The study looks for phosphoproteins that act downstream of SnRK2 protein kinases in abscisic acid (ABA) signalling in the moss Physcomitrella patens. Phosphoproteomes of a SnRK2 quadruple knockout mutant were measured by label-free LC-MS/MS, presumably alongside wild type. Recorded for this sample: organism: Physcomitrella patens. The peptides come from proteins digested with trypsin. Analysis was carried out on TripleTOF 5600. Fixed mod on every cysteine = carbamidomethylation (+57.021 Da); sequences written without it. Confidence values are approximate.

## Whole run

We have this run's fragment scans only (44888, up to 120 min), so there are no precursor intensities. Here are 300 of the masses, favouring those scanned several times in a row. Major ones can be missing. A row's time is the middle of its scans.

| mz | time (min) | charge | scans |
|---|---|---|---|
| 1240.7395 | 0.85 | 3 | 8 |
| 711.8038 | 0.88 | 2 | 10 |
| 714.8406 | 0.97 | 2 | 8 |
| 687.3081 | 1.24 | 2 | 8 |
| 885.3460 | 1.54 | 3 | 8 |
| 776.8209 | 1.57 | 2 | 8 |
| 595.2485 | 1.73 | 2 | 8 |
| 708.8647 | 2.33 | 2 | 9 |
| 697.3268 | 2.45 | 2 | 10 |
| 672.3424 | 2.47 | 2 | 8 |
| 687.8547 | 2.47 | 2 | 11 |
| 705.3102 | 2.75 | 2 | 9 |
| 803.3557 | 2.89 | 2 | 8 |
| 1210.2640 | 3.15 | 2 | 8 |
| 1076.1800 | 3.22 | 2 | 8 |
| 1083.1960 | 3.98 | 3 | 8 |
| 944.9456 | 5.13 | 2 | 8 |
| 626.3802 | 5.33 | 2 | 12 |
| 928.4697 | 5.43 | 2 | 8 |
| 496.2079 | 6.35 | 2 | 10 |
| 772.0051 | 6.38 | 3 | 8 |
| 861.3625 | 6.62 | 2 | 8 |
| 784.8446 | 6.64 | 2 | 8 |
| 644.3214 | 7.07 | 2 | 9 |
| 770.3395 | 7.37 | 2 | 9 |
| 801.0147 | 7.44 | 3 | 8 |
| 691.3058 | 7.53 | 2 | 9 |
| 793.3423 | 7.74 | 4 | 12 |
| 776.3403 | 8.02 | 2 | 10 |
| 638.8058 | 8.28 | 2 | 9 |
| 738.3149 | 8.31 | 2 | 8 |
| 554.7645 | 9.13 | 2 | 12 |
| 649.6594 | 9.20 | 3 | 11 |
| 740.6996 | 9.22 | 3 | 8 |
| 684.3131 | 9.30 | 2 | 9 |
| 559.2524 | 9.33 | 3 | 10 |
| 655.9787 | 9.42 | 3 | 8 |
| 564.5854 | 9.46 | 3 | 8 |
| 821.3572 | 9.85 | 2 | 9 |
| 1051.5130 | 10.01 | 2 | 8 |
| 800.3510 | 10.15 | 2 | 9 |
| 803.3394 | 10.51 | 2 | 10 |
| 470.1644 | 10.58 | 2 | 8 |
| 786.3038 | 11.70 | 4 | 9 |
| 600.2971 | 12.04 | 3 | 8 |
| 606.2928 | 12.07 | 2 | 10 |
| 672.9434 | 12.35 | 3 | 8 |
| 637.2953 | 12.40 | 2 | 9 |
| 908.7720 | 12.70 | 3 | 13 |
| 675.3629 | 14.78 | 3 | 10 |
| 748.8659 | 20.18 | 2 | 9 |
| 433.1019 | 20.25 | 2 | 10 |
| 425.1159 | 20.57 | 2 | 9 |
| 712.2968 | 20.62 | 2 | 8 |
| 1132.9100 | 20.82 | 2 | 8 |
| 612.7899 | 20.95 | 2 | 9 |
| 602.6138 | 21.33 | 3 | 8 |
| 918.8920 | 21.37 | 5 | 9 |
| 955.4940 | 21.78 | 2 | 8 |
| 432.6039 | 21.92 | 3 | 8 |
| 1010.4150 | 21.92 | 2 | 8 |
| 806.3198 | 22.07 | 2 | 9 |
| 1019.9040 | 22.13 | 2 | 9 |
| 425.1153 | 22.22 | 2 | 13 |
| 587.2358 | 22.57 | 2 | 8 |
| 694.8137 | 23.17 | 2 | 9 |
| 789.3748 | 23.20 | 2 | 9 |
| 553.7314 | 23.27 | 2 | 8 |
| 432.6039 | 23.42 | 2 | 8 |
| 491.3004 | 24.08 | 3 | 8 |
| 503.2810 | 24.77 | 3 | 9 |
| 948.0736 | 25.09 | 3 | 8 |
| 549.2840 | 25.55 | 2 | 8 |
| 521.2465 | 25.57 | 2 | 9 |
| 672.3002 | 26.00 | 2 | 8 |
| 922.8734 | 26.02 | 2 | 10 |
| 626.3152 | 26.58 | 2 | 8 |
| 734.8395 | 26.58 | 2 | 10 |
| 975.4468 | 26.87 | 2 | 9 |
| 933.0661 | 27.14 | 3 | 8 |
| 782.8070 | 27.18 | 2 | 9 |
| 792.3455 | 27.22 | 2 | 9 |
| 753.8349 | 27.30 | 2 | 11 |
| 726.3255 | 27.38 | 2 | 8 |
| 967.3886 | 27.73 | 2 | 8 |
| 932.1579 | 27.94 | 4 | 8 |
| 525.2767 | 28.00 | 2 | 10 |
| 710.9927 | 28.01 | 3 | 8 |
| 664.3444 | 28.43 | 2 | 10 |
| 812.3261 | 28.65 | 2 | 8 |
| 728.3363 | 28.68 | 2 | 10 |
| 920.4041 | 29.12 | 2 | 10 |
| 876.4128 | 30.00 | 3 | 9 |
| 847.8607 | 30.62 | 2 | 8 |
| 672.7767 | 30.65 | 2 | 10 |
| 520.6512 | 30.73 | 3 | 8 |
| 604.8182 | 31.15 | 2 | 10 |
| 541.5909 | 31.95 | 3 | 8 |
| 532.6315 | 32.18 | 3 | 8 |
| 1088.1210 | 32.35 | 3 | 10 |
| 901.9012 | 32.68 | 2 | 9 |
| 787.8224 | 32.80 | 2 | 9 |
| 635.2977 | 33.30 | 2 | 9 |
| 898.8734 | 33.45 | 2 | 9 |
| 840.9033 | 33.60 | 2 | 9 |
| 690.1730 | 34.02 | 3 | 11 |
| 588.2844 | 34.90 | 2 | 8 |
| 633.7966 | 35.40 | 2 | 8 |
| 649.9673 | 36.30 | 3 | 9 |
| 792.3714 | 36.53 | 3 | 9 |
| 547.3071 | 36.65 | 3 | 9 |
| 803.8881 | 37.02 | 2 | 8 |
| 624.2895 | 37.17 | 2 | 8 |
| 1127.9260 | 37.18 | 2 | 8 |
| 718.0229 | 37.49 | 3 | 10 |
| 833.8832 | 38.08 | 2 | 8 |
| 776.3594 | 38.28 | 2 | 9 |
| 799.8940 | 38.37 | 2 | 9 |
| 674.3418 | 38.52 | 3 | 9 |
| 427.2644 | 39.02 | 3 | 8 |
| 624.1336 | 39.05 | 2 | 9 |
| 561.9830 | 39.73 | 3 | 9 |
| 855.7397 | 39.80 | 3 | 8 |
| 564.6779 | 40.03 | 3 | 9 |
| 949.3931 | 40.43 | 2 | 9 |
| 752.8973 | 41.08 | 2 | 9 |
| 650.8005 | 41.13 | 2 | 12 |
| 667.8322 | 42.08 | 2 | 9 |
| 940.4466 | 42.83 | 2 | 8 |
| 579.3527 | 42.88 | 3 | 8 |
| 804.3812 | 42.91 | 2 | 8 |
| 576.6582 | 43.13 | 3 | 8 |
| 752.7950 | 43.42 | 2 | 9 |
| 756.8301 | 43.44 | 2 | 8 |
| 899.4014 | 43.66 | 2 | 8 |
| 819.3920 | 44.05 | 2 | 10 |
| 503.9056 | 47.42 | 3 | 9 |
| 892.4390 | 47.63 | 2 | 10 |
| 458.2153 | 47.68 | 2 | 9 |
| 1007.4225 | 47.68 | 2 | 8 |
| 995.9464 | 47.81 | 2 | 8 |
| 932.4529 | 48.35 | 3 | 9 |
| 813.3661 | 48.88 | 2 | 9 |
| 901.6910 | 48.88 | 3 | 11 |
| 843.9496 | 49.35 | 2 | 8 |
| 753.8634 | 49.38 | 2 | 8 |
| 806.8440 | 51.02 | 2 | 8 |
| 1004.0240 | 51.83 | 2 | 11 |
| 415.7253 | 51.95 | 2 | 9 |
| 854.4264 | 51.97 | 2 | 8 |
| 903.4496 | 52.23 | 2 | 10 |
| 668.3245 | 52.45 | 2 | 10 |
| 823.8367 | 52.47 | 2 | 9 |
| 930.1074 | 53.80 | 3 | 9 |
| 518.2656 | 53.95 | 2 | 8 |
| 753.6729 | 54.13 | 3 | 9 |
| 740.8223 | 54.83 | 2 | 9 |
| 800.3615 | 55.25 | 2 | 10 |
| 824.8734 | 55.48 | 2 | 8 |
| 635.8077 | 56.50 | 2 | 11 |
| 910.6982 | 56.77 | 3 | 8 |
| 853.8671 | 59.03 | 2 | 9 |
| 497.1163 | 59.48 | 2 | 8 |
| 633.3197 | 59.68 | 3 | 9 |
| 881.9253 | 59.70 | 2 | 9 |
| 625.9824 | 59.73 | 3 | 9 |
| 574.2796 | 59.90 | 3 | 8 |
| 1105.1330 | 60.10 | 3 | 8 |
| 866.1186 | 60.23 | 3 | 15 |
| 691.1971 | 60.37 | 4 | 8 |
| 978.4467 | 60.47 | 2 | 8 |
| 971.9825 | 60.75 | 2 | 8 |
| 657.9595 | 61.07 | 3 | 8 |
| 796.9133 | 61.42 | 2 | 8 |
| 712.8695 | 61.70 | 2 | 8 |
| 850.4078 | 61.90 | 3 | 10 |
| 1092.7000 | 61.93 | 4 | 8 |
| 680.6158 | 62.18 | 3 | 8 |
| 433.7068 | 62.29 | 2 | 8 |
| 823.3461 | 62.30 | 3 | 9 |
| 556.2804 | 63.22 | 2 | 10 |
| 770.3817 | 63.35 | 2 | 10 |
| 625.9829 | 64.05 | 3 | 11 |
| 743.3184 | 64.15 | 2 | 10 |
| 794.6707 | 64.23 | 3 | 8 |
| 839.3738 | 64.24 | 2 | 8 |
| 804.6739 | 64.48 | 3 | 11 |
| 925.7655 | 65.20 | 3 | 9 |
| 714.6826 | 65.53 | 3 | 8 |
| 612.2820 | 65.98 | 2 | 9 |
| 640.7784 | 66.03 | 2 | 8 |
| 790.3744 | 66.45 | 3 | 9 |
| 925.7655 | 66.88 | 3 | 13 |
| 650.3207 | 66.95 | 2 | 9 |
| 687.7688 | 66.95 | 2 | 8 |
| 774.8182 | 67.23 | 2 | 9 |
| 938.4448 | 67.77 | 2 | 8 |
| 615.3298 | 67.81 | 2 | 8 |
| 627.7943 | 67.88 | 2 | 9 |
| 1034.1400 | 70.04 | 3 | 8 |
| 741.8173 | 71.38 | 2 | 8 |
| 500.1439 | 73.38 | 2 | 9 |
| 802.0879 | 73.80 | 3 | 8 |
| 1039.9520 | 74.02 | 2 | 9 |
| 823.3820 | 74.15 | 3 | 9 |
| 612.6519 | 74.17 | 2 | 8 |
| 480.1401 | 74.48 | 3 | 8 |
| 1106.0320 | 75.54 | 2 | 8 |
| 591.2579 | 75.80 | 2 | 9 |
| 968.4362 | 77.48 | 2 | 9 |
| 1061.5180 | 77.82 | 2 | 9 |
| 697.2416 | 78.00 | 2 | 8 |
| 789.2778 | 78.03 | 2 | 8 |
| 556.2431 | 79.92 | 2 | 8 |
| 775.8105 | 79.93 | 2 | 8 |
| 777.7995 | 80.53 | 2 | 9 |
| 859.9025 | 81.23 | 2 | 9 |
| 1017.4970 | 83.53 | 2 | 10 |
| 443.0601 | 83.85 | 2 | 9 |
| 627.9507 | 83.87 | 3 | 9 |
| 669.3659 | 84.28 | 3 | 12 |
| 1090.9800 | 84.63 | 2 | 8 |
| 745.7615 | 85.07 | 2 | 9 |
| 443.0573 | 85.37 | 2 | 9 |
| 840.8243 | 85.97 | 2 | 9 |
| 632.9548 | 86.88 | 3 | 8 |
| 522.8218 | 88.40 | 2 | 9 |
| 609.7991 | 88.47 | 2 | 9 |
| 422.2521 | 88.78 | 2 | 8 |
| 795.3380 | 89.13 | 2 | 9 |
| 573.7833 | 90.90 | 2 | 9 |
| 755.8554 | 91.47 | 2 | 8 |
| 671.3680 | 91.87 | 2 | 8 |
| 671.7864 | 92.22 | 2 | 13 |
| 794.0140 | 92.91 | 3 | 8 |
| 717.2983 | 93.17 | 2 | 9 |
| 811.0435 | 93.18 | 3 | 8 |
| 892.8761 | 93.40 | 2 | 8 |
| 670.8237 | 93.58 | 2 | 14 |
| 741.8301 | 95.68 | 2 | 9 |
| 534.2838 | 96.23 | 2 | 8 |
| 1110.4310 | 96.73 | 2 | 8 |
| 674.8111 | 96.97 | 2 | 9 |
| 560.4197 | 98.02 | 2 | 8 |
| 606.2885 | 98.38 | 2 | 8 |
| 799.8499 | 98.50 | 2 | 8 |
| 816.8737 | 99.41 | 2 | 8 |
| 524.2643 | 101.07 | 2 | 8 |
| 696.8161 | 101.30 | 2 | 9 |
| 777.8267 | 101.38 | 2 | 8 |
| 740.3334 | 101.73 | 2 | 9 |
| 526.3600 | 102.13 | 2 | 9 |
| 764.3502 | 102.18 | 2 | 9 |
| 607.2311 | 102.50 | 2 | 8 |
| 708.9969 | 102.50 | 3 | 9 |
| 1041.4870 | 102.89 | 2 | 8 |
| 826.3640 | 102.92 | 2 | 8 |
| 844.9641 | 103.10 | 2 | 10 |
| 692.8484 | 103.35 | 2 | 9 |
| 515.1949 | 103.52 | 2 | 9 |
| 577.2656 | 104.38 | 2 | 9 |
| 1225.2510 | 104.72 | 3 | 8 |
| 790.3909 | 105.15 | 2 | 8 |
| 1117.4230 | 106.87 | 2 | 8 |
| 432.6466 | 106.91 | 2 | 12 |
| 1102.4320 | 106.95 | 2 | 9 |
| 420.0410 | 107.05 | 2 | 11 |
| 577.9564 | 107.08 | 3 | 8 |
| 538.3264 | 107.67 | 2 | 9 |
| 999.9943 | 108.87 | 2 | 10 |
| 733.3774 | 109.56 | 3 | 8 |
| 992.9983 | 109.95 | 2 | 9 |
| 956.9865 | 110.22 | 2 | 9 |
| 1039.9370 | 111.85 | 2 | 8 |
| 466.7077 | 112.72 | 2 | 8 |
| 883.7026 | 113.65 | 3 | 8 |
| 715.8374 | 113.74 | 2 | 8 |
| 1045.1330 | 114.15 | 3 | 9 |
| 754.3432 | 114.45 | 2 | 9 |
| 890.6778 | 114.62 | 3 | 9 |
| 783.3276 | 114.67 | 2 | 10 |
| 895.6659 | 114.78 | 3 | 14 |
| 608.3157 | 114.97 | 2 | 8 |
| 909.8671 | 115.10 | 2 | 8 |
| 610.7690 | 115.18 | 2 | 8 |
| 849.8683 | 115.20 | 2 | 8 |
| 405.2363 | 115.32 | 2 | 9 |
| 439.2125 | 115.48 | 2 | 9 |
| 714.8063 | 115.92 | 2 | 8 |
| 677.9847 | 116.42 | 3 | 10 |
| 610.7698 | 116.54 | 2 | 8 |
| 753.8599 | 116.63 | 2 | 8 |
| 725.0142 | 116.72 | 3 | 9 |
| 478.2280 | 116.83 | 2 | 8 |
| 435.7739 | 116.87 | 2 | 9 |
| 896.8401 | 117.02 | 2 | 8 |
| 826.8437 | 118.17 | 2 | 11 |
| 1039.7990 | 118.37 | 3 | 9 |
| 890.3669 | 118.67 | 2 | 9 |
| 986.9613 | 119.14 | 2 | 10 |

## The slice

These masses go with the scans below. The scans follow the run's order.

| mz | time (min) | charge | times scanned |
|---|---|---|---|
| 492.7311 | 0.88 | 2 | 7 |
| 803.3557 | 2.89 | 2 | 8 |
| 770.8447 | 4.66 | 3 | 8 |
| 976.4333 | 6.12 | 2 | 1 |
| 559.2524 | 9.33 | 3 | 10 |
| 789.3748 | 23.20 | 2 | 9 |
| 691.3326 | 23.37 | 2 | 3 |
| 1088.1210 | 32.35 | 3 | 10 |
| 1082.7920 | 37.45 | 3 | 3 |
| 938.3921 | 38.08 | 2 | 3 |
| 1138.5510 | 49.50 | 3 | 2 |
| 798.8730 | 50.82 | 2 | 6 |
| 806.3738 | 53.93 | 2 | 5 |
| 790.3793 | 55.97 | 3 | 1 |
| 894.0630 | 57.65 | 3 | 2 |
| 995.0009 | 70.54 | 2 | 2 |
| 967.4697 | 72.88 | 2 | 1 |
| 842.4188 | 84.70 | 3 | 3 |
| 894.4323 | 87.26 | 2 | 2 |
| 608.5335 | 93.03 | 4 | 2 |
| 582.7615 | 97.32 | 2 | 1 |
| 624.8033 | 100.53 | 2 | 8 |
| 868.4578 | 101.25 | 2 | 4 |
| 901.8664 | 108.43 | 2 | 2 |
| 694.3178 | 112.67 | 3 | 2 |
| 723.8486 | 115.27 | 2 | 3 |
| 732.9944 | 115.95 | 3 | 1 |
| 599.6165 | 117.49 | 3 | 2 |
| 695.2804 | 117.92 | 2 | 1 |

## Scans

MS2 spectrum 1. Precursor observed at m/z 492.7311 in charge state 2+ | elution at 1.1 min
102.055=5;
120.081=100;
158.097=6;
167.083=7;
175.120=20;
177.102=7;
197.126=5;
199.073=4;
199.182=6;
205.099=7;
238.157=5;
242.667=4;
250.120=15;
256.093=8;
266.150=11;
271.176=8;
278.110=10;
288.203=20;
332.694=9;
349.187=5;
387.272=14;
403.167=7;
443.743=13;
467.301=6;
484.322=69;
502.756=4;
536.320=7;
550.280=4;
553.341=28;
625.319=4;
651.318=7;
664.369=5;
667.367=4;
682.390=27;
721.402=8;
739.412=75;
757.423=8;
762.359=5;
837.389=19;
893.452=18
Suggested sequence: FGES(+79.97)PVLR
Confidence in the match: secure
Close rivals: none close
Assigned peaks:
120.081 → imm F
739.412 → y7-H3PO4
484.322 → y4
553.341 → y5-H3PO4
682.390 → y6-H3PO4
175.120 → y1
288.203 → y2
837.389 → y7
387.272 → y3
443.743 → p-H3PO4^2
271.176 → y2-NH3
403.167 → b4-H3PO4
205.099 → b2
651.318 → y5
177.102 → a2
467.301 → y4-NH3
102.055 → imm E
762.359 → y6-H2O
242.667 → y4^2

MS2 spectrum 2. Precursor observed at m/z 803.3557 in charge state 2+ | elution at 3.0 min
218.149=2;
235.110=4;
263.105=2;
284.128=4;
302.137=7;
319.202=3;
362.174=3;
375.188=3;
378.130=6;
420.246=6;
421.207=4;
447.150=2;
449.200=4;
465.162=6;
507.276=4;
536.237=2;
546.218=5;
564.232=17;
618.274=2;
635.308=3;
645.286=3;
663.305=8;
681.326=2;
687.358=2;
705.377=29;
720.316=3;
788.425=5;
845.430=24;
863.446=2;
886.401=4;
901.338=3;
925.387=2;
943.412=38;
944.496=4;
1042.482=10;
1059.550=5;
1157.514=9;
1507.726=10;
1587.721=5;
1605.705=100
Suggested sequence: VSDFDVGT(+79.97)PTSTTAK
Confidence in the match: secure
Close rivals: none close
Assigned peaks:
1605.705 → p
943.412 → y9
705.377 → y7
845.430 → y9-H3PO4
564.232 → b5
1042.482 → y10
1157.514 → y11
663.305 → b6
302.137 → b3
378.130 → int DFD
465.162 → int SDFD
420.246 → y4
1059.550 → y11-H3PO4
788.425 → y8-H3PO4
546.218 → b5-H2O
235.110 → int DF-CO
507.276 → y5
421.207 → a4
284.128 → b3-H2O
944.496 → y10-H3PO4
886.401 → y8
449.200 → b4
645.286 → b6-H2O
319.202 → y3
720.316 → b7
635.308 → a6
901.338 → b8
263.105 → int DF
536.237 → a5
687.358 → y7-H2O
925.387 → y9-H2O
218.149 → y2

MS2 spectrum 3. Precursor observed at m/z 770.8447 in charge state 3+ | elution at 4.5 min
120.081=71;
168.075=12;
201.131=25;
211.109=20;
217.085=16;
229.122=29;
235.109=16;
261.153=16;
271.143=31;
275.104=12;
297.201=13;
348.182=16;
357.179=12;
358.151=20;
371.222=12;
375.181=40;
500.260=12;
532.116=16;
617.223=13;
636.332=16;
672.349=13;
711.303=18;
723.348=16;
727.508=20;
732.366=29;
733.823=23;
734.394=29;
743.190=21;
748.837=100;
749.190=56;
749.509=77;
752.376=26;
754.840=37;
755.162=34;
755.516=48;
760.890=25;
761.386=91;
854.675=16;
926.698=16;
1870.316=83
Suggested sequence: no confident match

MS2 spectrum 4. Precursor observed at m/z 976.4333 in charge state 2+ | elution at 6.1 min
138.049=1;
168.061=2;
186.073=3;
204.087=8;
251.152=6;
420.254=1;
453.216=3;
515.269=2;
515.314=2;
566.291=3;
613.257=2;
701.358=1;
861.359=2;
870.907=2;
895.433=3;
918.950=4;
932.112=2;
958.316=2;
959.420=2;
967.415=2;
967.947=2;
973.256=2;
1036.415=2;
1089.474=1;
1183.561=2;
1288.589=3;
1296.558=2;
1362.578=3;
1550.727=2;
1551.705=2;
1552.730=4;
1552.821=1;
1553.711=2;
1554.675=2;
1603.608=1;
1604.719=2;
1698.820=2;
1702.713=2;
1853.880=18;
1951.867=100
Suggested sequence: LHSDISNQEESVLS(+79.97)GEK
Confidence in the match: favoured
Close rivals: LHSDISNQEES(+79.97)VLSGEK (outside chance)
Assigned peaks under the best match:
1951.867 → p
251.152 → b2
453.216 → b4
566.291 → b5
895.433 → b8
1288.589 → y12-H3PO4
967.415 → p-H2O^2
967.947 → p-NH3^2
613.257 → y5
870.907 → y16-H3PO4^2
701.358 → y13-H3PO4^2

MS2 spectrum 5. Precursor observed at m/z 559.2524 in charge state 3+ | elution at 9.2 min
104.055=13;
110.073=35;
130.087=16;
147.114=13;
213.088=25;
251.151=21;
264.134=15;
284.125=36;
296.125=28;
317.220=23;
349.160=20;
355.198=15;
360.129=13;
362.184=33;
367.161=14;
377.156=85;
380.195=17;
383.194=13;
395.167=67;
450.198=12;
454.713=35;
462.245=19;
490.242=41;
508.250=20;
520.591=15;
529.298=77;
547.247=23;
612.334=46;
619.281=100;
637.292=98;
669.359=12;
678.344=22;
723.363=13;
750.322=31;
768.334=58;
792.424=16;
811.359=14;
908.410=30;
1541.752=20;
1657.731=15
Suggested sequence: EQHLEMPTT(+79.97)PDAVK
Confidence in the match: probable
Close rivals: none close
Assigned peaks:
619.281 → b5-H2O
637.292 → b5
377.156 → b3-H2O
529.298 → y5
395.167 → b3
768.334 → b6
612.334 → y6-H3PO4
490.242 → b4-H2O
284.125 → int PDA
454.713 → y8^2
110.073 → imm H
362.184 → int HLE-H2O
750.322 → b6-H2O
908.410 → y8
213.088 → int PD
317.220 → y3
251.151 → int HL
508.250 → b4
380.195 → int HLE
130.087 → y1-NH3
811.359 → y7
383.194 → int PDAV
147.114 → y1
104.055 → imm M

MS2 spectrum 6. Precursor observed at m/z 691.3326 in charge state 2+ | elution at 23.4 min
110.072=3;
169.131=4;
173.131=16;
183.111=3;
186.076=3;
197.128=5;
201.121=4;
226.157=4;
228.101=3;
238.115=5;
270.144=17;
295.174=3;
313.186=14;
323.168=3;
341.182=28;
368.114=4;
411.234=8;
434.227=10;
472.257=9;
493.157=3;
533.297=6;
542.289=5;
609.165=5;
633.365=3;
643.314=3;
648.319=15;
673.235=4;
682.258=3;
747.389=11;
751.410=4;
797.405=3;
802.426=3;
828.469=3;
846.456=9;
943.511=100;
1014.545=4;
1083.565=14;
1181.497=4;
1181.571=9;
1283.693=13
Suggested sequence: SLS(+79.97)APVVDVSAEK
Confidence in the match: secure
Close rivals: none close
Assigned peaks:
943.511 → y9
341.182 → b4-H3PO4
270.144 → b3-H3PO4
173.131 → a2
648.319 → y6
1083.565 → y11-H3PO4
747.389 → y7
434.227 → y4
472.257 → y9^2
846.456 → y8
533.297 → y5
542.289 → y11-H3PO4^2
197.128 → int PV
201.121 → b2
1014.545 → y10
183.111 → b2-H2O

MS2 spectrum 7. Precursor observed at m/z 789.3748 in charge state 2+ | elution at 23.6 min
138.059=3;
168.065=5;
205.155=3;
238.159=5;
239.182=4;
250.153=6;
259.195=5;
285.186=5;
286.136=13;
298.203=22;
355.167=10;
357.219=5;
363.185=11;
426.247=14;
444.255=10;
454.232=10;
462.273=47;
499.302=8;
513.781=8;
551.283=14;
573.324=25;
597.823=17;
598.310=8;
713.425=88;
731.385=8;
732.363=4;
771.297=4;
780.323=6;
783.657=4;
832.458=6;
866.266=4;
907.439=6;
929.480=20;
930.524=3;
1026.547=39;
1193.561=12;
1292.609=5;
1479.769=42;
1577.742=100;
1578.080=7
Suggested sequence: DGIVS(+79.97)PPTSAPISEK
Confidence in the match: secure
Close rivals: none close
Assigned peaks:
1577.742 → p
1026.547 → y10
573.324 → y5
929.480 → y9
597.823 → y12-H3PO4^2
551.283 → b6-H3PO4
286.136 → b3
1193.561 → y11
363.185 → y3
454.232 → b5-H3PO4
731.385 → y7
513.781 → y10^2
907.439 → b10-H3PO4
832.458 → y8
1292.609 → y12

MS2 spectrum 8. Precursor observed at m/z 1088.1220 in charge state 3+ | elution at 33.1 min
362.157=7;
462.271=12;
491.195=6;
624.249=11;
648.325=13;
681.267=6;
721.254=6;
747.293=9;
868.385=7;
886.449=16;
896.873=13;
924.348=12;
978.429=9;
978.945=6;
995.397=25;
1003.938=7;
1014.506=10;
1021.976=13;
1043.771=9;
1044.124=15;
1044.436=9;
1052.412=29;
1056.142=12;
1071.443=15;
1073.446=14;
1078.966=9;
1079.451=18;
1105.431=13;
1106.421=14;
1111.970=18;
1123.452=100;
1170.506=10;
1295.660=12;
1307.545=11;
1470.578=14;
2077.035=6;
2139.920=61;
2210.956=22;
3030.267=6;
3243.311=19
Suggested sequence: M(+15.99)YQGGAGGGEGAAPSYGGTDS(+79.97)PPSGAGPKIEEVD
Confidence in the match: favoured
Close rivals: M(+15.99)YQGGAGGGEGAAPSYGGT(+79.97)DSPPSGAGPKIEEVD (outside chance); M(+15.99)YQGGAGGGEGAAPSY(+79.97)GGTDSPPSGAGPKIEEVD (outside chance)
Assigned peaks under the best match:
1123.452 → b13
2139.920 → y21
1052.412 → b12
2210.956 → y22
886.449 → y8
1106.421 → b13-NH3
1470.578 → b16
896.873 → y18^2
1105.431 → b13-H2O
648.325 → y13^2
1295.660 → y13
924.348 → b10
624.249 → b6
1307.545 → b15
1014.506 → y10
978.429 → y19^2
362.157 → y3
868.385 → y17^2
491.195 → y4
681.267 → b7
721.254 → b8-NH3
3030.267 → b32

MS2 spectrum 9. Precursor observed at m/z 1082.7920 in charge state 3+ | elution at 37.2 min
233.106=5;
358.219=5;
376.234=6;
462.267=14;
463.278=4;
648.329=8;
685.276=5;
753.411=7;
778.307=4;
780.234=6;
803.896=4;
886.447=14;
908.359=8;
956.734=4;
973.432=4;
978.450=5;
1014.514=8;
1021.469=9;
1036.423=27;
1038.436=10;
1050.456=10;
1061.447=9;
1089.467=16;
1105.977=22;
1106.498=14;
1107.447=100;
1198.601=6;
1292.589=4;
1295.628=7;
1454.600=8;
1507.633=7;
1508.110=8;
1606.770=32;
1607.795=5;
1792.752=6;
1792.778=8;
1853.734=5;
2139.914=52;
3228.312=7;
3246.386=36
Suggested sequence: MYQGGAGGGEGAAPSYGGTDS(+79.97)PPSGAGPKIEEVD
Confidence in the match: favoured
Close rivals: MYQGGAGGGEGAAPSYGGT(+79.97)DSPPSGAGPKIEEVD (outside chance)
Assigned peaks under the best match:
1107.447 → b13
2139.914 → y21
1036.423 → b12
1105.977 → y22^2
886.447 → y8
1021.469 → y21-H3PO4^2
1061.447 → y21-H2O^2
908.359 → b10
1014.514 → y10
1454.600 → b16
648.329 → y13^2
1507.633 → b32^2
1295.628 → y13
1198.601 → y12
1792.752 → y18
1853.734 → b21-H3PO4

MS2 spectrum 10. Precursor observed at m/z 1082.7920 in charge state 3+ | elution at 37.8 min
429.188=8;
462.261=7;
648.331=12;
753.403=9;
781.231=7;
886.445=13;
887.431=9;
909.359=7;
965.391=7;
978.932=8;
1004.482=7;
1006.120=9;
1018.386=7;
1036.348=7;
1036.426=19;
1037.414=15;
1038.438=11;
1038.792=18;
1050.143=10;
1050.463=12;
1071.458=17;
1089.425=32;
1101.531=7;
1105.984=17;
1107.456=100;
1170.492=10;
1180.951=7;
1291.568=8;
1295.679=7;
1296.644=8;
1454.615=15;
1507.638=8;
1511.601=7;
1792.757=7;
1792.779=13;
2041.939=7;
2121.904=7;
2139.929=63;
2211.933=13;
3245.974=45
Suggested sequence: MYQGGAGGGEGAAPSYGGTDS(+79.97)PPSGAGPKIEEVD
Confidence in the match: favoured
Close rivals: MYQGGAGGGEGAAPSYGGT(+79.97)DSPPSGAGPKIEEVD (outside chance)
Assigned peaks under the best match:
1107.456 → b13
2139.929 → y21
1089.425 → b13-H2O
1036.426 → b12
1105.984 → y22^2
1454.615 → b16
886.445 → y8
648.331 → y13^2
1050.143 → p-H3PO4^3
1291.568 → y27^2
1507.638 → b32^2
965.391 → b11
1511.601 → b17
1792.757 → y18
1295.679 → y13
2121.904 → y21-H2O
1018.386 → b12-H2O
1101.531 → y11
2041.939 → y21-H3PO4

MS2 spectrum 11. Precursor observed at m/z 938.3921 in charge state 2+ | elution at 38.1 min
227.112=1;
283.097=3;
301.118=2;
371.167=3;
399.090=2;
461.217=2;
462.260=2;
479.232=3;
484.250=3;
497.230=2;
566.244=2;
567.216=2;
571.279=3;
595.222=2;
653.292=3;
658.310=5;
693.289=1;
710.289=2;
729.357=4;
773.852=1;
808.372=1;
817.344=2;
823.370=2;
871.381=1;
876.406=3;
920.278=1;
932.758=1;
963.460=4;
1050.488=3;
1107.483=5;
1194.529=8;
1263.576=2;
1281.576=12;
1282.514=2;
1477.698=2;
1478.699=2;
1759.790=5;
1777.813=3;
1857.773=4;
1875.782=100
Suggested sequence: SGSS(+79.97)PVSSGSSFASSLGSAH
Confidence in the match: probable
Close rivals: none close
Assigned peaks:
1875.782 → p
1281.576 → y14
1194.529 → y13
658.310 → y7
729.357 → y8
963.460 → y10
876.406 → y9
1050.488 → y11
571.279 → y6
484.250 → y5
371.167 → y4
1478.699 → y16 M+1
497.230 → b6-H3PO4
1477.698 → y16
399.090 → b4
595.222 → b6
1263.576 → y14-H2O
567.216 → a6
301.118 → b4-H3PO4
227.112 → y2
773.852 → y17-H3PO4^2

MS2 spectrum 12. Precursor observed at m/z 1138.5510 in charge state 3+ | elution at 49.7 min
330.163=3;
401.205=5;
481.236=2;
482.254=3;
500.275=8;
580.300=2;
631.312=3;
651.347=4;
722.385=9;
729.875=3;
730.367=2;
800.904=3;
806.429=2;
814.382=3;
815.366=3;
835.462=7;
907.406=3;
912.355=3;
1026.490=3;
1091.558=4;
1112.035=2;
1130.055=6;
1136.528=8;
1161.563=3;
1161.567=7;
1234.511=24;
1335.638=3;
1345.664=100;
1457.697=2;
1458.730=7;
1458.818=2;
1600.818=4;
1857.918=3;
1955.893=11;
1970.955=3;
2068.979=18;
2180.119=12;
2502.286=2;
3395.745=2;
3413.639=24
Suggested sequence: SLEAVMNS(+79.97)PPQPPTQGVAALPSPEELFNEVGK
Confidence in the match: probable
Close rivals: none close
Assigned peaks:
1345.664 → y12
1234.511 → b11
3413.639 → p
2068.979 → b20
2180.119 → y21
1955.893 → b19
1136.528 → b11-H3PO4
500.275 → b5
1458.730 → y13
1161.567 → y10
401.205 → b4
1600.818 → y15
912.355 → b8
729.875 → y13^2
1857.918 → b19-H3PO4
814.382 → b8-H3PO4
330.163 → b3
800.904 → y15^2
482.254 → b5-H2O
631.312 → b6
806.429 → y7
481.236 → int PPTQG
2502.286 → y24
1457.697 → y27^2

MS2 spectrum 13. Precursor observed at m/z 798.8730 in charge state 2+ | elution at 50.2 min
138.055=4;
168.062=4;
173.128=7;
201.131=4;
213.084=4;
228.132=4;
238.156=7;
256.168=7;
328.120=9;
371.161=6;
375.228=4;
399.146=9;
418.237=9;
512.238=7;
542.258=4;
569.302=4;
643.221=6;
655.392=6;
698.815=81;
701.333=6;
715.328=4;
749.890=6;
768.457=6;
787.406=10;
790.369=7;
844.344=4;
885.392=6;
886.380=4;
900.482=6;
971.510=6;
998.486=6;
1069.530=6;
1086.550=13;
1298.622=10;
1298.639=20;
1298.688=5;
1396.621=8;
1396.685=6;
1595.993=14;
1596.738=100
Suggested sequence: TVPDDAIS(+79.97)ITEEVK
Confidence in the match: uncertain
Close rivals: TVPDDAISIT(+79.97)EEVK (outside chance)
Assigned peaks under the best match:
1596.738 → p
698.815 → y12^2
1298.639 → y12-H3PO4
1086.550 → y10-H3PO4
787.406 → y7-H3PO4
1396.621 → y12
173.128 → a2
512.238 → int PDDAI
790.369 → p-NH3^2
749.890 → p-H3PO4^2
885.392 → y7
998.486 → y8
1069.530 → y9
375.228 → y3

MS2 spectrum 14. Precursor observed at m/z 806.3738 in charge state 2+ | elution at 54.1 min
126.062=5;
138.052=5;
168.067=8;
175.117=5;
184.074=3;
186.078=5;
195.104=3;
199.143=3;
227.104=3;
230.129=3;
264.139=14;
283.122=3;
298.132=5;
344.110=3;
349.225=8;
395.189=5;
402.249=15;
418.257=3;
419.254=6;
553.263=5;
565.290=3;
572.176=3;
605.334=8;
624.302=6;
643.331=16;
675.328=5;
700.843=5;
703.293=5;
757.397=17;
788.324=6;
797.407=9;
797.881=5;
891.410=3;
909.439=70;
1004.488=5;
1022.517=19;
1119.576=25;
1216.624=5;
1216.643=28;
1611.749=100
Suggested sequence: LDS(+79.97)PPLPTSAFSGSR
Confidence in the match: secure
Close rivals: none close
Assigned peaks:
909.439 → y9
1119.576 → y11
1022.517 → y10
757.397 → p-H3PO4^2
643.331 → y13-H3PO4^2
605.334 → b6-H3PO4
624.302 → y6
395.189 → b4-H3PO4
175.117 → y1
298.132 → b3-H3PO4
553.263 → y5
700.843 → y14-H3PO4^2
703.293 → b6
1004.488 → y10-H2O
1216.624 → y12
891.410 → y9-H2O

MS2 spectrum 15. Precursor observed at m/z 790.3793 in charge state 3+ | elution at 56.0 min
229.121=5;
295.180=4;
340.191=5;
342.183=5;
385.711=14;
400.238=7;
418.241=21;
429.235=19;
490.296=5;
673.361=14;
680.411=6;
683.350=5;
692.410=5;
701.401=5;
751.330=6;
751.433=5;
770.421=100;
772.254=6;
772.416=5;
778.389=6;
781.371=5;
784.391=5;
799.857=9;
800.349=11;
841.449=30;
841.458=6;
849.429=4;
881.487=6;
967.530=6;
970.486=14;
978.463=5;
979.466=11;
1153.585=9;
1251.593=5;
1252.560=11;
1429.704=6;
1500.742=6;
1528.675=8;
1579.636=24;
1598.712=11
Suggested sequence: VERLS(+79.97)IAESEGFEAPGSVASPR as its M+1 isotope
Confidence in the match: probable
Close rivals: none close
Assigned peaks:
770.421 → y8
841.449 → y9
970.486 → y10
673.361 → y7
385.711 → y8^2
1598.712 → b14
979.466 → b8 M+1
1153.585 → b11-H3PO4
799.857 → b14^2
778.389 → b6
680.411 → b6-H3PO4
1500.742 → b14-H3PO4
1429.704 → b13-H3PO4
967.530 → b9-H3PO4
229.121 → b2
751.433 → b7-H3PO4
978.463 → b8
342.183 → y3-NH3
849.429 → b7

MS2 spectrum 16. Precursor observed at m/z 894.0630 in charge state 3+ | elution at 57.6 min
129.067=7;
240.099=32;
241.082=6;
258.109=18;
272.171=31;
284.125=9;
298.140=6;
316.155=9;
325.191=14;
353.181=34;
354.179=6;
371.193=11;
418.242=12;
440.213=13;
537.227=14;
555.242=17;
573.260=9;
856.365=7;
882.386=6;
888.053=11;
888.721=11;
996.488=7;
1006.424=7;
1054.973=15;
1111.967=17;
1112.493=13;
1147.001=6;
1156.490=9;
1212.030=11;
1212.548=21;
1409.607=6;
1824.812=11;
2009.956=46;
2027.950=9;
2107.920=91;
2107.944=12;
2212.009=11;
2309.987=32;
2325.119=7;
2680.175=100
Suggested sequence: EQLSDPGESQTVFFNNYRES(+79.97)PR
Confidence in the match: favoured
Close rivals: EQLSDPGESQTVFFNNY(+79.97)RESPR (outside chance)
Assigned peaks under the best match:
2680.175 → p
2107.920 → y17
2009.956 → y17-H3PO4
353.181 → b3-H2O
2309.987 → y19
240.099 → b2-H2O
272.171 → y2
258.109 → b2
1111.967 → y18^2
555.242 → b5-H2O
1112.493 → b19-H2O^2
440.213 → b4-H2O
1212.030 → y20^2
2212.009 → y19-H3PO4
371.193 → b3
1824.812 → y14
888.053 → p-H2O^3
284.125 → int PGE
573.260 → b5
856.365 → b8
2325.119 → y20-H3PO4
241.082 → b2-NH3
1409.607 → y10
1147.001 → y19-NH3^2

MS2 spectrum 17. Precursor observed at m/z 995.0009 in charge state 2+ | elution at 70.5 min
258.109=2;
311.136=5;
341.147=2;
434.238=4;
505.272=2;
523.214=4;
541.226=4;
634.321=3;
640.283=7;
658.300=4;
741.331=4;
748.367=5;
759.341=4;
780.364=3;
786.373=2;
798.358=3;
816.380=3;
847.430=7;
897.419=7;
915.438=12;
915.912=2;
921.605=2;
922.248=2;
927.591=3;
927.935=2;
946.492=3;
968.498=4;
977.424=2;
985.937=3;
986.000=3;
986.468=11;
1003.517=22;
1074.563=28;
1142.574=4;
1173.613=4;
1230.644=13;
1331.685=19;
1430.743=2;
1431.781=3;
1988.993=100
Suggested sequence: EAQETVTGVAGVVNEATWK
Confidence in the match: secure
Close rivals: none close
Assigned peaks:
1988.993 → p
1074.563 → y10
1003.517 → y9
1331.685 → y13
1230.644 → y12
915.438 → b9
986.468 → b10
640.283 → b6-H2O
847.430 → y7
897.419 → b9-H2O
748.367 → y6
311.136 → b3-H2O
658.300 → b6
759.341 → b7
1142.574 → b12
741.331 → b7-H2O
434.238 → y3
541.226 → b5-H2O
1173.613 → y11
986.000 → p-H2O^2
816.380 → b8
946.492 → y8
798.358 → b8-H2O
634.321 → y5
505.272 → y4
258.109 → int QE
1430.743 → y14

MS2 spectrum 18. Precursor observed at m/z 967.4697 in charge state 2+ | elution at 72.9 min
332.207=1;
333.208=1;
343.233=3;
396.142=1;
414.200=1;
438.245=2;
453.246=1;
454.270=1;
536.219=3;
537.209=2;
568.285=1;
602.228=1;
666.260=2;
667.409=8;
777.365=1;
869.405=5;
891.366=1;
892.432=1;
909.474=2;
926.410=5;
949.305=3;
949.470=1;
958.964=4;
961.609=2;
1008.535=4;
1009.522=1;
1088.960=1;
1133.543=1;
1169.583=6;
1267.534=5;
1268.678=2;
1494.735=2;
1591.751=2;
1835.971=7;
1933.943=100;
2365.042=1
Suggested sequence: RNS(+79.97)IDFLPEDPVQPVK
Confidence in the match: probable
Close rivals: none close
Assigned peaks:
1933.943 → p
667.409 → y6
1267.534 → b10
926.410 → b7
958.964 → p-NH3^2
1008.535 → y9
343.233 → y3
666.260 → b5
1268.678 → y11
454.270 → y4-NH3
568.285 → b5-H3PO4

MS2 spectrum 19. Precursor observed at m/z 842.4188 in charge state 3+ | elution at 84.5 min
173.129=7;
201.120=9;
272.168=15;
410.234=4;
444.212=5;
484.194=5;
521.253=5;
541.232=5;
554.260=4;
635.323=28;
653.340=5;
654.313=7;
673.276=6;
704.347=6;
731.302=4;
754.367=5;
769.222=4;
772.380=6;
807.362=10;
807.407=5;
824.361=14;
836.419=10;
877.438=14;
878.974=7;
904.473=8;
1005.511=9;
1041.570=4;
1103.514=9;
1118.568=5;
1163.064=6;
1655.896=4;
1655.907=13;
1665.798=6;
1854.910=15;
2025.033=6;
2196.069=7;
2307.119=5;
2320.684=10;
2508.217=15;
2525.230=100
Suggested sequence: VTENGGLTPVVNQLTSLS(+79.97)PEHPR
Confidence in the match: probable
Close rivals: none close
Assigned peaks:
2525.230 → p
635.323 → y5
272.168 → y2
1854.910 → y16
877.438 → y15^2
836.419 → p-H2O^3
1005.511 → y9-H3PO4
201.120 → b2
904.473 → y8-H3PO4
654.313 → b7-NH3
2196.069 → y20
878.974 → y16-H3PO4^2
173.129 → a2
2025.033 → y18
1163.064 → y21^2
704.347 → y6-H3PO4
772.380 → b8
754.367 → b8-H2O
444.212 → b4
541.232 → b6-NH3
2307.119 → y21-H2O
521.253 → y4-NH3
1655.896 → y15-H3PO4

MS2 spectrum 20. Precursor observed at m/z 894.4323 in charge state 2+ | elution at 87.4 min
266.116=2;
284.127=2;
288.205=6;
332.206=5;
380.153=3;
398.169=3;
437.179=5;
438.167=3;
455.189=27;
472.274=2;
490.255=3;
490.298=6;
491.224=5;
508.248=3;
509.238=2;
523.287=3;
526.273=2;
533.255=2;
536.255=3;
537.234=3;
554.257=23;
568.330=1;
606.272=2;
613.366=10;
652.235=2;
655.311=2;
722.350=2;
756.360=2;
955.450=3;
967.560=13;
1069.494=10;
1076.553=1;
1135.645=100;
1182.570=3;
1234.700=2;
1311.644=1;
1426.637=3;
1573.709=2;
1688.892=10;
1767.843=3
Suggested sequence: LTFDEINAQTYMDVK
Confidence in the match: probable
Close rivals: none close
Assigned peaks:
1069.494 → y9
955.450 → y8
1426.637 → y12
1182.570 → y10
756.360 → y6
1573.709 → y13
655.311 → y5
606.272 → b5
1311.644 → y11

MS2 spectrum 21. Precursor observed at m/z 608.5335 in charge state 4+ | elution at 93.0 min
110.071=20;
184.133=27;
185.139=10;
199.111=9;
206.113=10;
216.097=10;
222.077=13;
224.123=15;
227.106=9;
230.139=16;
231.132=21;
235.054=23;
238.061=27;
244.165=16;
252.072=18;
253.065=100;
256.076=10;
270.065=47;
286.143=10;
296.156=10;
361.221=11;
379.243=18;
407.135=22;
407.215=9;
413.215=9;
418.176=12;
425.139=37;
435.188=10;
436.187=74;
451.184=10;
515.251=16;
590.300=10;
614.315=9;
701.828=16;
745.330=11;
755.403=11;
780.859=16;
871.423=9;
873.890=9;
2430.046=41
Suggested sequence: ISQGEVAGEASPESHVENKAS(+79.97)PK
Confidence in the match: favoured
Close rivals: ISQGEVAGEASPES(+79.97)HVENKASPK (outside chance)
Assigned peaks under the best match:
110.071 → imm H
244.165 → y2
515.251 → b5
780.859 → y14^2
701.828 → y12^2
755.403 → y7-H3PO4
745.330 → y13^2
871.423 → b9
614.315 → b6
873.890 → y16^2

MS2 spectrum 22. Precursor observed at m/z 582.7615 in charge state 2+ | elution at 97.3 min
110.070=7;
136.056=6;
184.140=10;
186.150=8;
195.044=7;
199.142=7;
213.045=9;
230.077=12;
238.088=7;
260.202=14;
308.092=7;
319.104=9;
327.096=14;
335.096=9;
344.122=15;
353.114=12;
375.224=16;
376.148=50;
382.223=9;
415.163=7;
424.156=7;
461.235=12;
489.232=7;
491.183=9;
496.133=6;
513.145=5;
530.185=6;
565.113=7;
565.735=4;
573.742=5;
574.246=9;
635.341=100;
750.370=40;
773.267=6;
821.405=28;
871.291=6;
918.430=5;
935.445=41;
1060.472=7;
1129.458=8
Suggested sequence: DNNADPYDIK
Confidence in the match: secure
Close rivals: none close
Assigned peaks:
635.341 → y5
376.148 → int DPY
935.445 → y8
750.370 → y6
821.405 → y7
375.224 → y3
344.122 → b3
327.096 → b3-NH3
260.202 → y2
230.077 → b2
574.246 → p-NH3^2
489.232 → int PYDI
415.163 → b4
530.185 → b5
773.267 → b7-NH3
918.430 → y8-NH3

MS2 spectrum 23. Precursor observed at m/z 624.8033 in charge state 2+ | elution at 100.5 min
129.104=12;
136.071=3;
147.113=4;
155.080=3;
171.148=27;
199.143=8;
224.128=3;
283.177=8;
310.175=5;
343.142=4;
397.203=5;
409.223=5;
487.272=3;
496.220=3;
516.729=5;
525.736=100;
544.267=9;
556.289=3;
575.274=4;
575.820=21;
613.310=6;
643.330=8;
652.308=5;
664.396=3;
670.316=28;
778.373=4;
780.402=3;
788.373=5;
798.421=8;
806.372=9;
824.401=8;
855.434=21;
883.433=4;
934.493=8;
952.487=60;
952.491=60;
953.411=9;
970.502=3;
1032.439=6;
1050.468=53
Suggested sequence: VVPGKGS(+79.97)FSYK
Confidence in the match: probable
Close rivals: none close
Assigned peaks:
525.736 → y9^2
952.487 → y9-H3PO4
1050.468 → y9
670.316 → y6-H3PO4
171.148 → a2
855.434 → y8-H3PO4
575.820 → p-H3PO4^2
544.267 → y4
953.411 → y8
283.177 → int PGK
199.143 → b2
798.421 → y7-H3PO4
613.310 → y5-H3PO4
1032.439 → y9-H2O
397.203 → y3
310.175 → y2
516.729 → y9-H2O^2
147.113 → y1
575.274 → y10^2
155.080 → int PG

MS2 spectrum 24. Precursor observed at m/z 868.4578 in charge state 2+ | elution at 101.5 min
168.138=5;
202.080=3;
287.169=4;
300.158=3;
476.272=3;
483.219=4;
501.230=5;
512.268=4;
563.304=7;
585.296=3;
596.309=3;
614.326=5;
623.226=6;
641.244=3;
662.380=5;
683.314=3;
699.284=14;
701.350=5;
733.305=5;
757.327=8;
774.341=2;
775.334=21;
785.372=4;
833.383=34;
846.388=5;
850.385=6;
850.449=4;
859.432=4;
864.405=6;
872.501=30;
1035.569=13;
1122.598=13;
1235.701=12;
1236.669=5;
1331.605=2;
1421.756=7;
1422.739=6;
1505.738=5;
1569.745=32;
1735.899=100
Suggested sequence: SGGLGELSYPIVSDITK
Confidence in the match: secure
Close rivals: none close
Assigned peaks:
872.501 → y8
1122.598 → y10
1035.569 → y9
1235.701 → y11
1421.756 → y13
563.304 → y5
864.405 → b9
701.350 → b8
846.388 → b9-H2O
662.380 → y6
501.230 → b6
614.326 → b7
512.268 → int PIVSD
483.219 → b6-H2O
202.080 → b3
596.309 → b7-H2O
476.272 → y4
300.158 → int LGE

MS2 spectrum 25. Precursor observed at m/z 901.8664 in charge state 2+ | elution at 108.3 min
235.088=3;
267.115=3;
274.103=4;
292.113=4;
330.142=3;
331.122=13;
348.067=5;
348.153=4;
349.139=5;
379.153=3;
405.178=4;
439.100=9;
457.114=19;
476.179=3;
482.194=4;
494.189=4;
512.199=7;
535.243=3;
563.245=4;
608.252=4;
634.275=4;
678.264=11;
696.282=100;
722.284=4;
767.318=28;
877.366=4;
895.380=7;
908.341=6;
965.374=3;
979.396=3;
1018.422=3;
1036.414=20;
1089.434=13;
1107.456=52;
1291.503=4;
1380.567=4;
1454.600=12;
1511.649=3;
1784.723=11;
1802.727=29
Suggested sequence: MYQGGAGGGEGAAPSYGGTD
Confidence in the match: secure
Close rivals: none close
Assigned peaks:
696.282 → y7
1107.456 → b13
1802.727 → p
767.318 → y8
1036.414 → b12
331.122 → y4-H2O
1089.434 → b13-H2O
1454.600 → b16
678.264 → y7-H2O
512.199 → y5
895.380 → y10
908.341 → b10
349.139 → y4
494.189 → y5-H2O
877.366 → y10-H2O
405.178 → int PSYG
608.252 → b6
563.245 → int PSYGGT
274.103 → y3-H2O
348.153 → int PSY
1380.567 → y17
292.113 → y3
722.284 → b8
235.088 → y2
267.115 → a2
1018.422 → b12-H2O
330.142 → int PSY-H2O
965.374 → b11
1511.649 → b17

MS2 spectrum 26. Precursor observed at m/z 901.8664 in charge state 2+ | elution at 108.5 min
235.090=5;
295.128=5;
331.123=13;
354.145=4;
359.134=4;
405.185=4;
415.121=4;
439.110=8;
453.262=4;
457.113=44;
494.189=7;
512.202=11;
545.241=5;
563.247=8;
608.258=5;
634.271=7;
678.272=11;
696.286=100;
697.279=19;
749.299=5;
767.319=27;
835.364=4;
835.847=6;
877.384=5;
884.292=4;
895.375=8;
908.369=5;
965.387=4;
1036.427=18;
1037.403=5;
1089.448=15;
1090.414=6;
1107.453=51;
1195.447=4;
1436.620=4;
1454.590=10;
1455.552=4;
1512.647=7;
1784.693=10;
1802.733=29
Same precursor as scan 25 and at about the same time. Shared peaks include that scan's b12, b13, b16, y2, y5, y7, y8 and y10.
Suggested sequence: MYQGGAGGGEGAAPSYGGTD
Confidence in the match: probable
Close rivals: none close
Assigned peaks:
696.286 → y7
1107.453 → b13
1802.733 → p
767.319 → y8
1036.427 → b12
1089.448 → b13-H2O
331.123 → y4-H2O
512.202 → y5
678.272 → y7-H2O
1454.590 → b16
895.375 → y10
563.247 → int PSYGGT
494.189 → y5-H2O
1090.414 → b13-NH3
749.299 → y8-H2O
908.369 → b10
608.258 → b6
877.384 → y10-H2O
235.090 → y2
965.387 → b11

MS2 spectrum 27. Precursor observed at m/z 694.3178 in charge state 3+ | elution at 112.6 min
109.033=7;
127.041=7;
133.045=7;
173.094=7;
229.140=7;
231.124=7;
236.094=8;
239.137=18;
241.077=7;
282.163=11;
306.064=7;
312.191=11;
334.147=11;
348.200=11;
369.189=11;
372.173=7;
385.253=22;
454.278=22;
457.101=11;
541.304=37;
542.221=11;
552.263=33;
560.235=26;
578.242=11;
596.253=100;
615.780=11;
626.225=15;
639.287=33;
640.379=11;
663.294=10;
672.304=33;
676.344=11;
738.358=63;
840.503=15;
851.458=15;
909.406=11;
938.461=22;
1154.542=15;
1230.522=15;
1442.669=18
Suggested sequence: KHEEAATCSESLVSS(+79.97)PLR
Confidence in the match: probable
Close rivals: none close
Assigned peaks:
738.358 → y6
541.304 → y5-H3PO4
552.263 → y4
672.304 → b12^2
639.287 → y5
385.253 → y3
454.278 → y4-H3PO4
938.461 → y8
1442.669 → b13
840.503 → y8-H3PO4
851.458 → y7
1154.542 → y10
1230.522 → b11
640.379 → y6-H3PO4
909.406 → b8-H2O
663.294 → b12-H2O^2
133.045 → imm C(cam)
173.094 → int AT

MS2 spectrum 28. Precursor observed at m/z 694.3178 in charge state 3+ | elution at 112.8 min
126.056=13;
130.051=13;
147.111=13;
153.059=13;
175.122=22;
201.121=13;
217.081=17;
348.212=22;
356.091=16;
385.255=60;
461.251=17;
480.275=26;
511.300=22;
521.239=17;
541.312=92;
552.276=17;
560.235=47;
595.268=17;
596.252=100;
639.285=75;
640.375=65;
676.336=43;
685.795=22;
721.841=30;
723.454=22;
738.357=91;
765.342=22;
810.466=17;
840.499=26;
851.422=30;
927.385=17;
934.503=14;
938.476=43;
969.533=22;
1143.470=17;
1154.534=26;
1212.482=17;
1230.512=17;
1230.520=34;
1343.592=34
The same precursor as scan 27 and at about the same time. Shared peaks include scan 27's b11, y3, y5, y6, y8 and y10.
Suggested sequence: KHEEAATCSESLVSS(+79.97)PLR
Confidence in the match: probable
Close rivals: none close
Assigned peaks:
541.312 → y5-H3PO4
738.357 → y6
639.285 → y5
640.375 → y6-H3PO4
385.255 → y3
938.476 → y8
1343.592 → b12
851.422 → y7
721.841 → b13^2
840.499 → y8-H3PO4
1154.534 → y10
765.342 → b14^2
175.122 → y1
969.533 → y9-H3PO4
1212.482 → b11-H2O
217.081 → int SE
927.385 → b8
1143.470 → b10
1230.512 → b11

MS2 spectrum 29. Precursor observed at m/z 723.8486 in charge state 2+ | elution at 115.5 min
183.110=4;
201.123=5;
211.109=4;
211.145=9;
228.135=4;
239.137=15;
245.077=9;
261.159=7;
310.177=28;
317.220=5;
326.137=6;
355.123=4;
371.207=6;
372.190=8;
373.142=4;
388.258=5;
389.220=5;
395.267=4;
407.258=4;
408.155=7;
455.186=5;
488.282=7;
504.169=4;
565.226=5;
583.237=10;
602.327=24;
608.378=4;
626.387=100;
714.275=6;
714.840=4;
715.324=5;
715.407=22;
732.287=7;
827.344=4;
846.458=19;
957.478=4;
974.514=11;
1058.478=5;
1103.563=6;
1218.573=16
Suggested sequence: EVDEQMINVQNK
Confidence in the match: uncertain
Close rivals: EVDEQMLNVQNK (uncertain)
Assigned peaks under the best match:
602.327 → y5
715.407 → y6
846.458 → y7
1218.573 → y10
974.514 → y8
583.237 → b5-H2O
245.077 → int DE
372.190 → y3-NH3
488.282 → y4
261.159 → y2
732.287 → b6
371.207 → y3-H2O
1103.563 → y9
326.137 → b3-H2O
714.275 → b6-H2O
201.123 → a2
715.324 → p-NH3^2
389.220 → y3
1058.478 → b9
455.186 → b4-H2O
228.135 → int IN
714.840 → p-H2O^2
211.109 → b2-H2O
957.478 → y8-NH3

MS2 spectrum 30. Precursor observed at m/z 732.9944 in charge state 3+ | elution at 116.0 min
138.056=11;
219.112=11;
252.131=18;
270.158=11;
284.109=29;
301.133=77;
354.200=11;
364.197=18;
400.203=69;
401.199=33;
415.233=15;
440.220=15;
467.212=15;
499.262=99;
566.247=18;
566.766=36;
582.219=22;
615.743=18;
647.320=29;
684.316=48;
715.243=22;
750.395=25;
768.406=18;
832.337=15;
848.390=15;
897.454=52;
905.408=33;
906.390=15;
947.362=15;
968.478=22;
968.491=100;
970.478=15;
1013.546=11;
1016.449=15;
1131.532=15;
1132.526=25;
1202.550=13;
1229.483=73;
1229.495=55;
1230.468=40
Suggested sequence: YHVVPATEAPEGNSYS(+79.97)PNGK
Confidence in the match: probable
Close rivals: none close
Assigned peaks:
499.262 → b4
301.133 → b2
1229.483 → y11
400.203 → b3
897.454 → b8
905.408 → y9-H3PO4
647.320 → y6-H3PO4
750.395 → b7-H2O
582.219 → y5
968.478 → b9
566.247 → y11-H3PO4^2
768.406 → b7
440.220 → b8-H2O^2
415.233 → y4
832.337 → y7
848.390 → y8-H3PO4
1202.550 → y12-H3PO4

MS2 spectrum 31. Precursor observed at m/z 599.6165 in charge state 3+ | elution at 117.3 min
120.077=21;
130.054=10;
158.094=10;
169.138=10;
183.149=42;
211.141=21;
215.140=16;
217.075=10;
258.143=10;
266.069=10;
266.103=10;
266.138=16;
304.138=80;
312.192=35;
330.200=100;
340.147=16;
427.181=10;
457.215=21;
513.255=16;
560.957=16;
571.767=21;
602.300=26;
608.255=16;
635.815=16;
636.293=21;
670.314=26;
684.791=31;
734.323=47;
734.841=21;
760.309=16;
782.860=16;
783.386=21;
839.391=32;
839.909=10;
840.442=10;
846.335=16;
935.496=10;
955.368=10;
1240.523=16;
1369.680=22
Suggested sequence: S(+79.97)PHQHTLSNSAQVPLT
Confidence in the match: probable
Close rivals: SPHQHTLS(+79.97)NSAQVPLT (outside chance)
Assigned peaks under the best match:
330.200 → y3
304.138 → b3-H3PO4
734.323 → b13^2
312.192 → y3-H2O
839.391 → b15^2
684.791 → b12^2
670.314 → b6-H3PO4
1369.680 → b13-H3PO4
571.767 → b11-H3PO4^2
783.386 → b7-H3PO4
1240.523 → b11
215.140 → y2-H2O
782.860 → b14^2

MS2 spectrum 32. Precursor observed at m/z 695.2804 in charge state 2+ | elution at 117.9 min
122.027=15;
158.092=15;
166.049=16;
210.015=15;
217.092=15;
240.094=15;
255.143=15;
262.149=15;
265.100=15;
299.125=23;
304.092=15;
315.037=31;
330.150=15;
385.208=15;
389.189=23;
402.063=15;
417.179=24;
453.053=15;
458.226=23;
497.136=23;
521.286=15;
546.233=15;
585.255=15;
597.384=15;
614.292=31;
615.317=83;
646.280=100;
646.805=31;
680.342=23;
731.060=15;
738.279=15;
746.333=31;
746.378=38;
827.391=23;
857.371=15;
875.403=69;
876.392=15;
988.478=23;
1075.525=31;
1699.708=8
Suggested sequence: S(+79.97)M(+15.99)SIEMPTNAGR
Confidence in the match: probable
Close rivals: none close
Assigned peaks:
646.280 → p-H3PO4^2
615.317 → y6
875.403 → y8
1075.525 → y10
315.037 → b2
417.179 → b4-H3PO4
988.478 → y9
497.136 → b4-H2O
158.092 → y1-NH3
304.092 → b3-H3PO4
402.063 → b3
546.233 → b5-H3PO4

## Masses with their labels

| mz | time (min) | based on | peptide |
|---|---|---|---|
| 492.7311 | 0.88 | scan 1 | FGES(+79.97)PVLR |
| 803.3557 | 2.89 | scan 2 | VSDFDVGT(+79.97)PTSTTAK |
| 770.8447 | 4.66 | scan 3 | no label |
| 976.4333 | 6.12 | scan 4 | LHSDISNQEESVLS(+79.97)GEK (site uncertain) |
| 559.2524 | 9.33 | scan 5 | EQHLEMPTT(+79.97)PDAVK |
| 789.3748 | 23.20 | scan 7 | DGIVS(+79.97)PPTSAPISEK |
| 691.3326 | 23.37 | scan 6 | SLS(+79.97)APVVDVSAEK |
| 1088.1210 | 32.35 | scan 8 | M(+15.99)YQGGAGGGEGAAPSYGGTDS(+79.97)PPSGAGPKIEEVD (site uncertain) |
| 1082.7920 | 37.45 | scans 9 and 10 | MYQGGAGGGEGAAPSYGGTDS(+79.97)PPSGAGPKIEEVD (site uncertain) |
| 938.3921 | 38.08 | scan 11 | SGSS(+79.97)PVSSGSSFASSLGSAH |
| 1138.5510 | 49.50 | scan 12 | SLEAVMNS(+79.97)PPQPPTQGVAALPSPEELFNEVGK |
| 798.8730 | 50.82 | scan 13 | TVPDDAIS(+79.97)ITEEVK (site uncertain) |
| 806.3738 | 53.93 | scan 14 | LDS(+79.97)PPLPTSAFSGSR |
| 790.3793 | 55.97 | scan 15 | VERLS(+79.97)IAESEGFEAPGSVASPR as its M+1 isotope |
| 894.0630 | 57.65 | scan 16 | EQLSDPGESQTVFFNNYRES(+79.97)PR (site uncertain) |
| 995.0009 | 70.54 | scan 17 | EAQETVTGVAGVVNEATWK |
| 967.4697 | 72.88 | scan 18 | RNS(+79.97)IDFLPEDPVQPVK |
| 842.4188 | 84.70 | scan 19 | VTENGGLTPVVNQLTSLS(+79.97)PEHPR |
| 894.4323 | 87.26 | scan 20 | LTFDEINAQTYMDVK |
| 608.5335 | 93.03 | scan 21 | ISQGEVAGEASPESHVENKAS(+79.97)PK (site uncertain) |
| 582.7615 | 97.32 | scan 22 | DNNADPYDIK |
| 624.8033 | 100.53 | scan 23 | VVPGKGS(+79.97)FSYK |
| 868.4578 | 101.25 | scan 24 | SGGLGELSYPIVSDITK |
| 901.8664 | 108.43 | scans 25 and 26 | MYQGGAGGGEGAAPSYGGTD |
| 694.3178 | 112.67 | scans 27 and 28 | KHEEAATCSESLVSS(+79.97)PLR |
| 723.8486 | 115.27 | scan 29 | EVDEQMINVQNK (I or L uncertain) |
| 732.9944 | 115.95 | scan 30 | YHVVPATEAPEGNSYS(+79.97)PNGK |
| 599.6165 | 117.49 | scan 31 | S(+79.97)PHQHTLSNSAQVPLT (site uncertain) |
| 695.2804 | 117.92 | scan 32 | S(+79.97)M(+15.99)SIEMPTNAGR |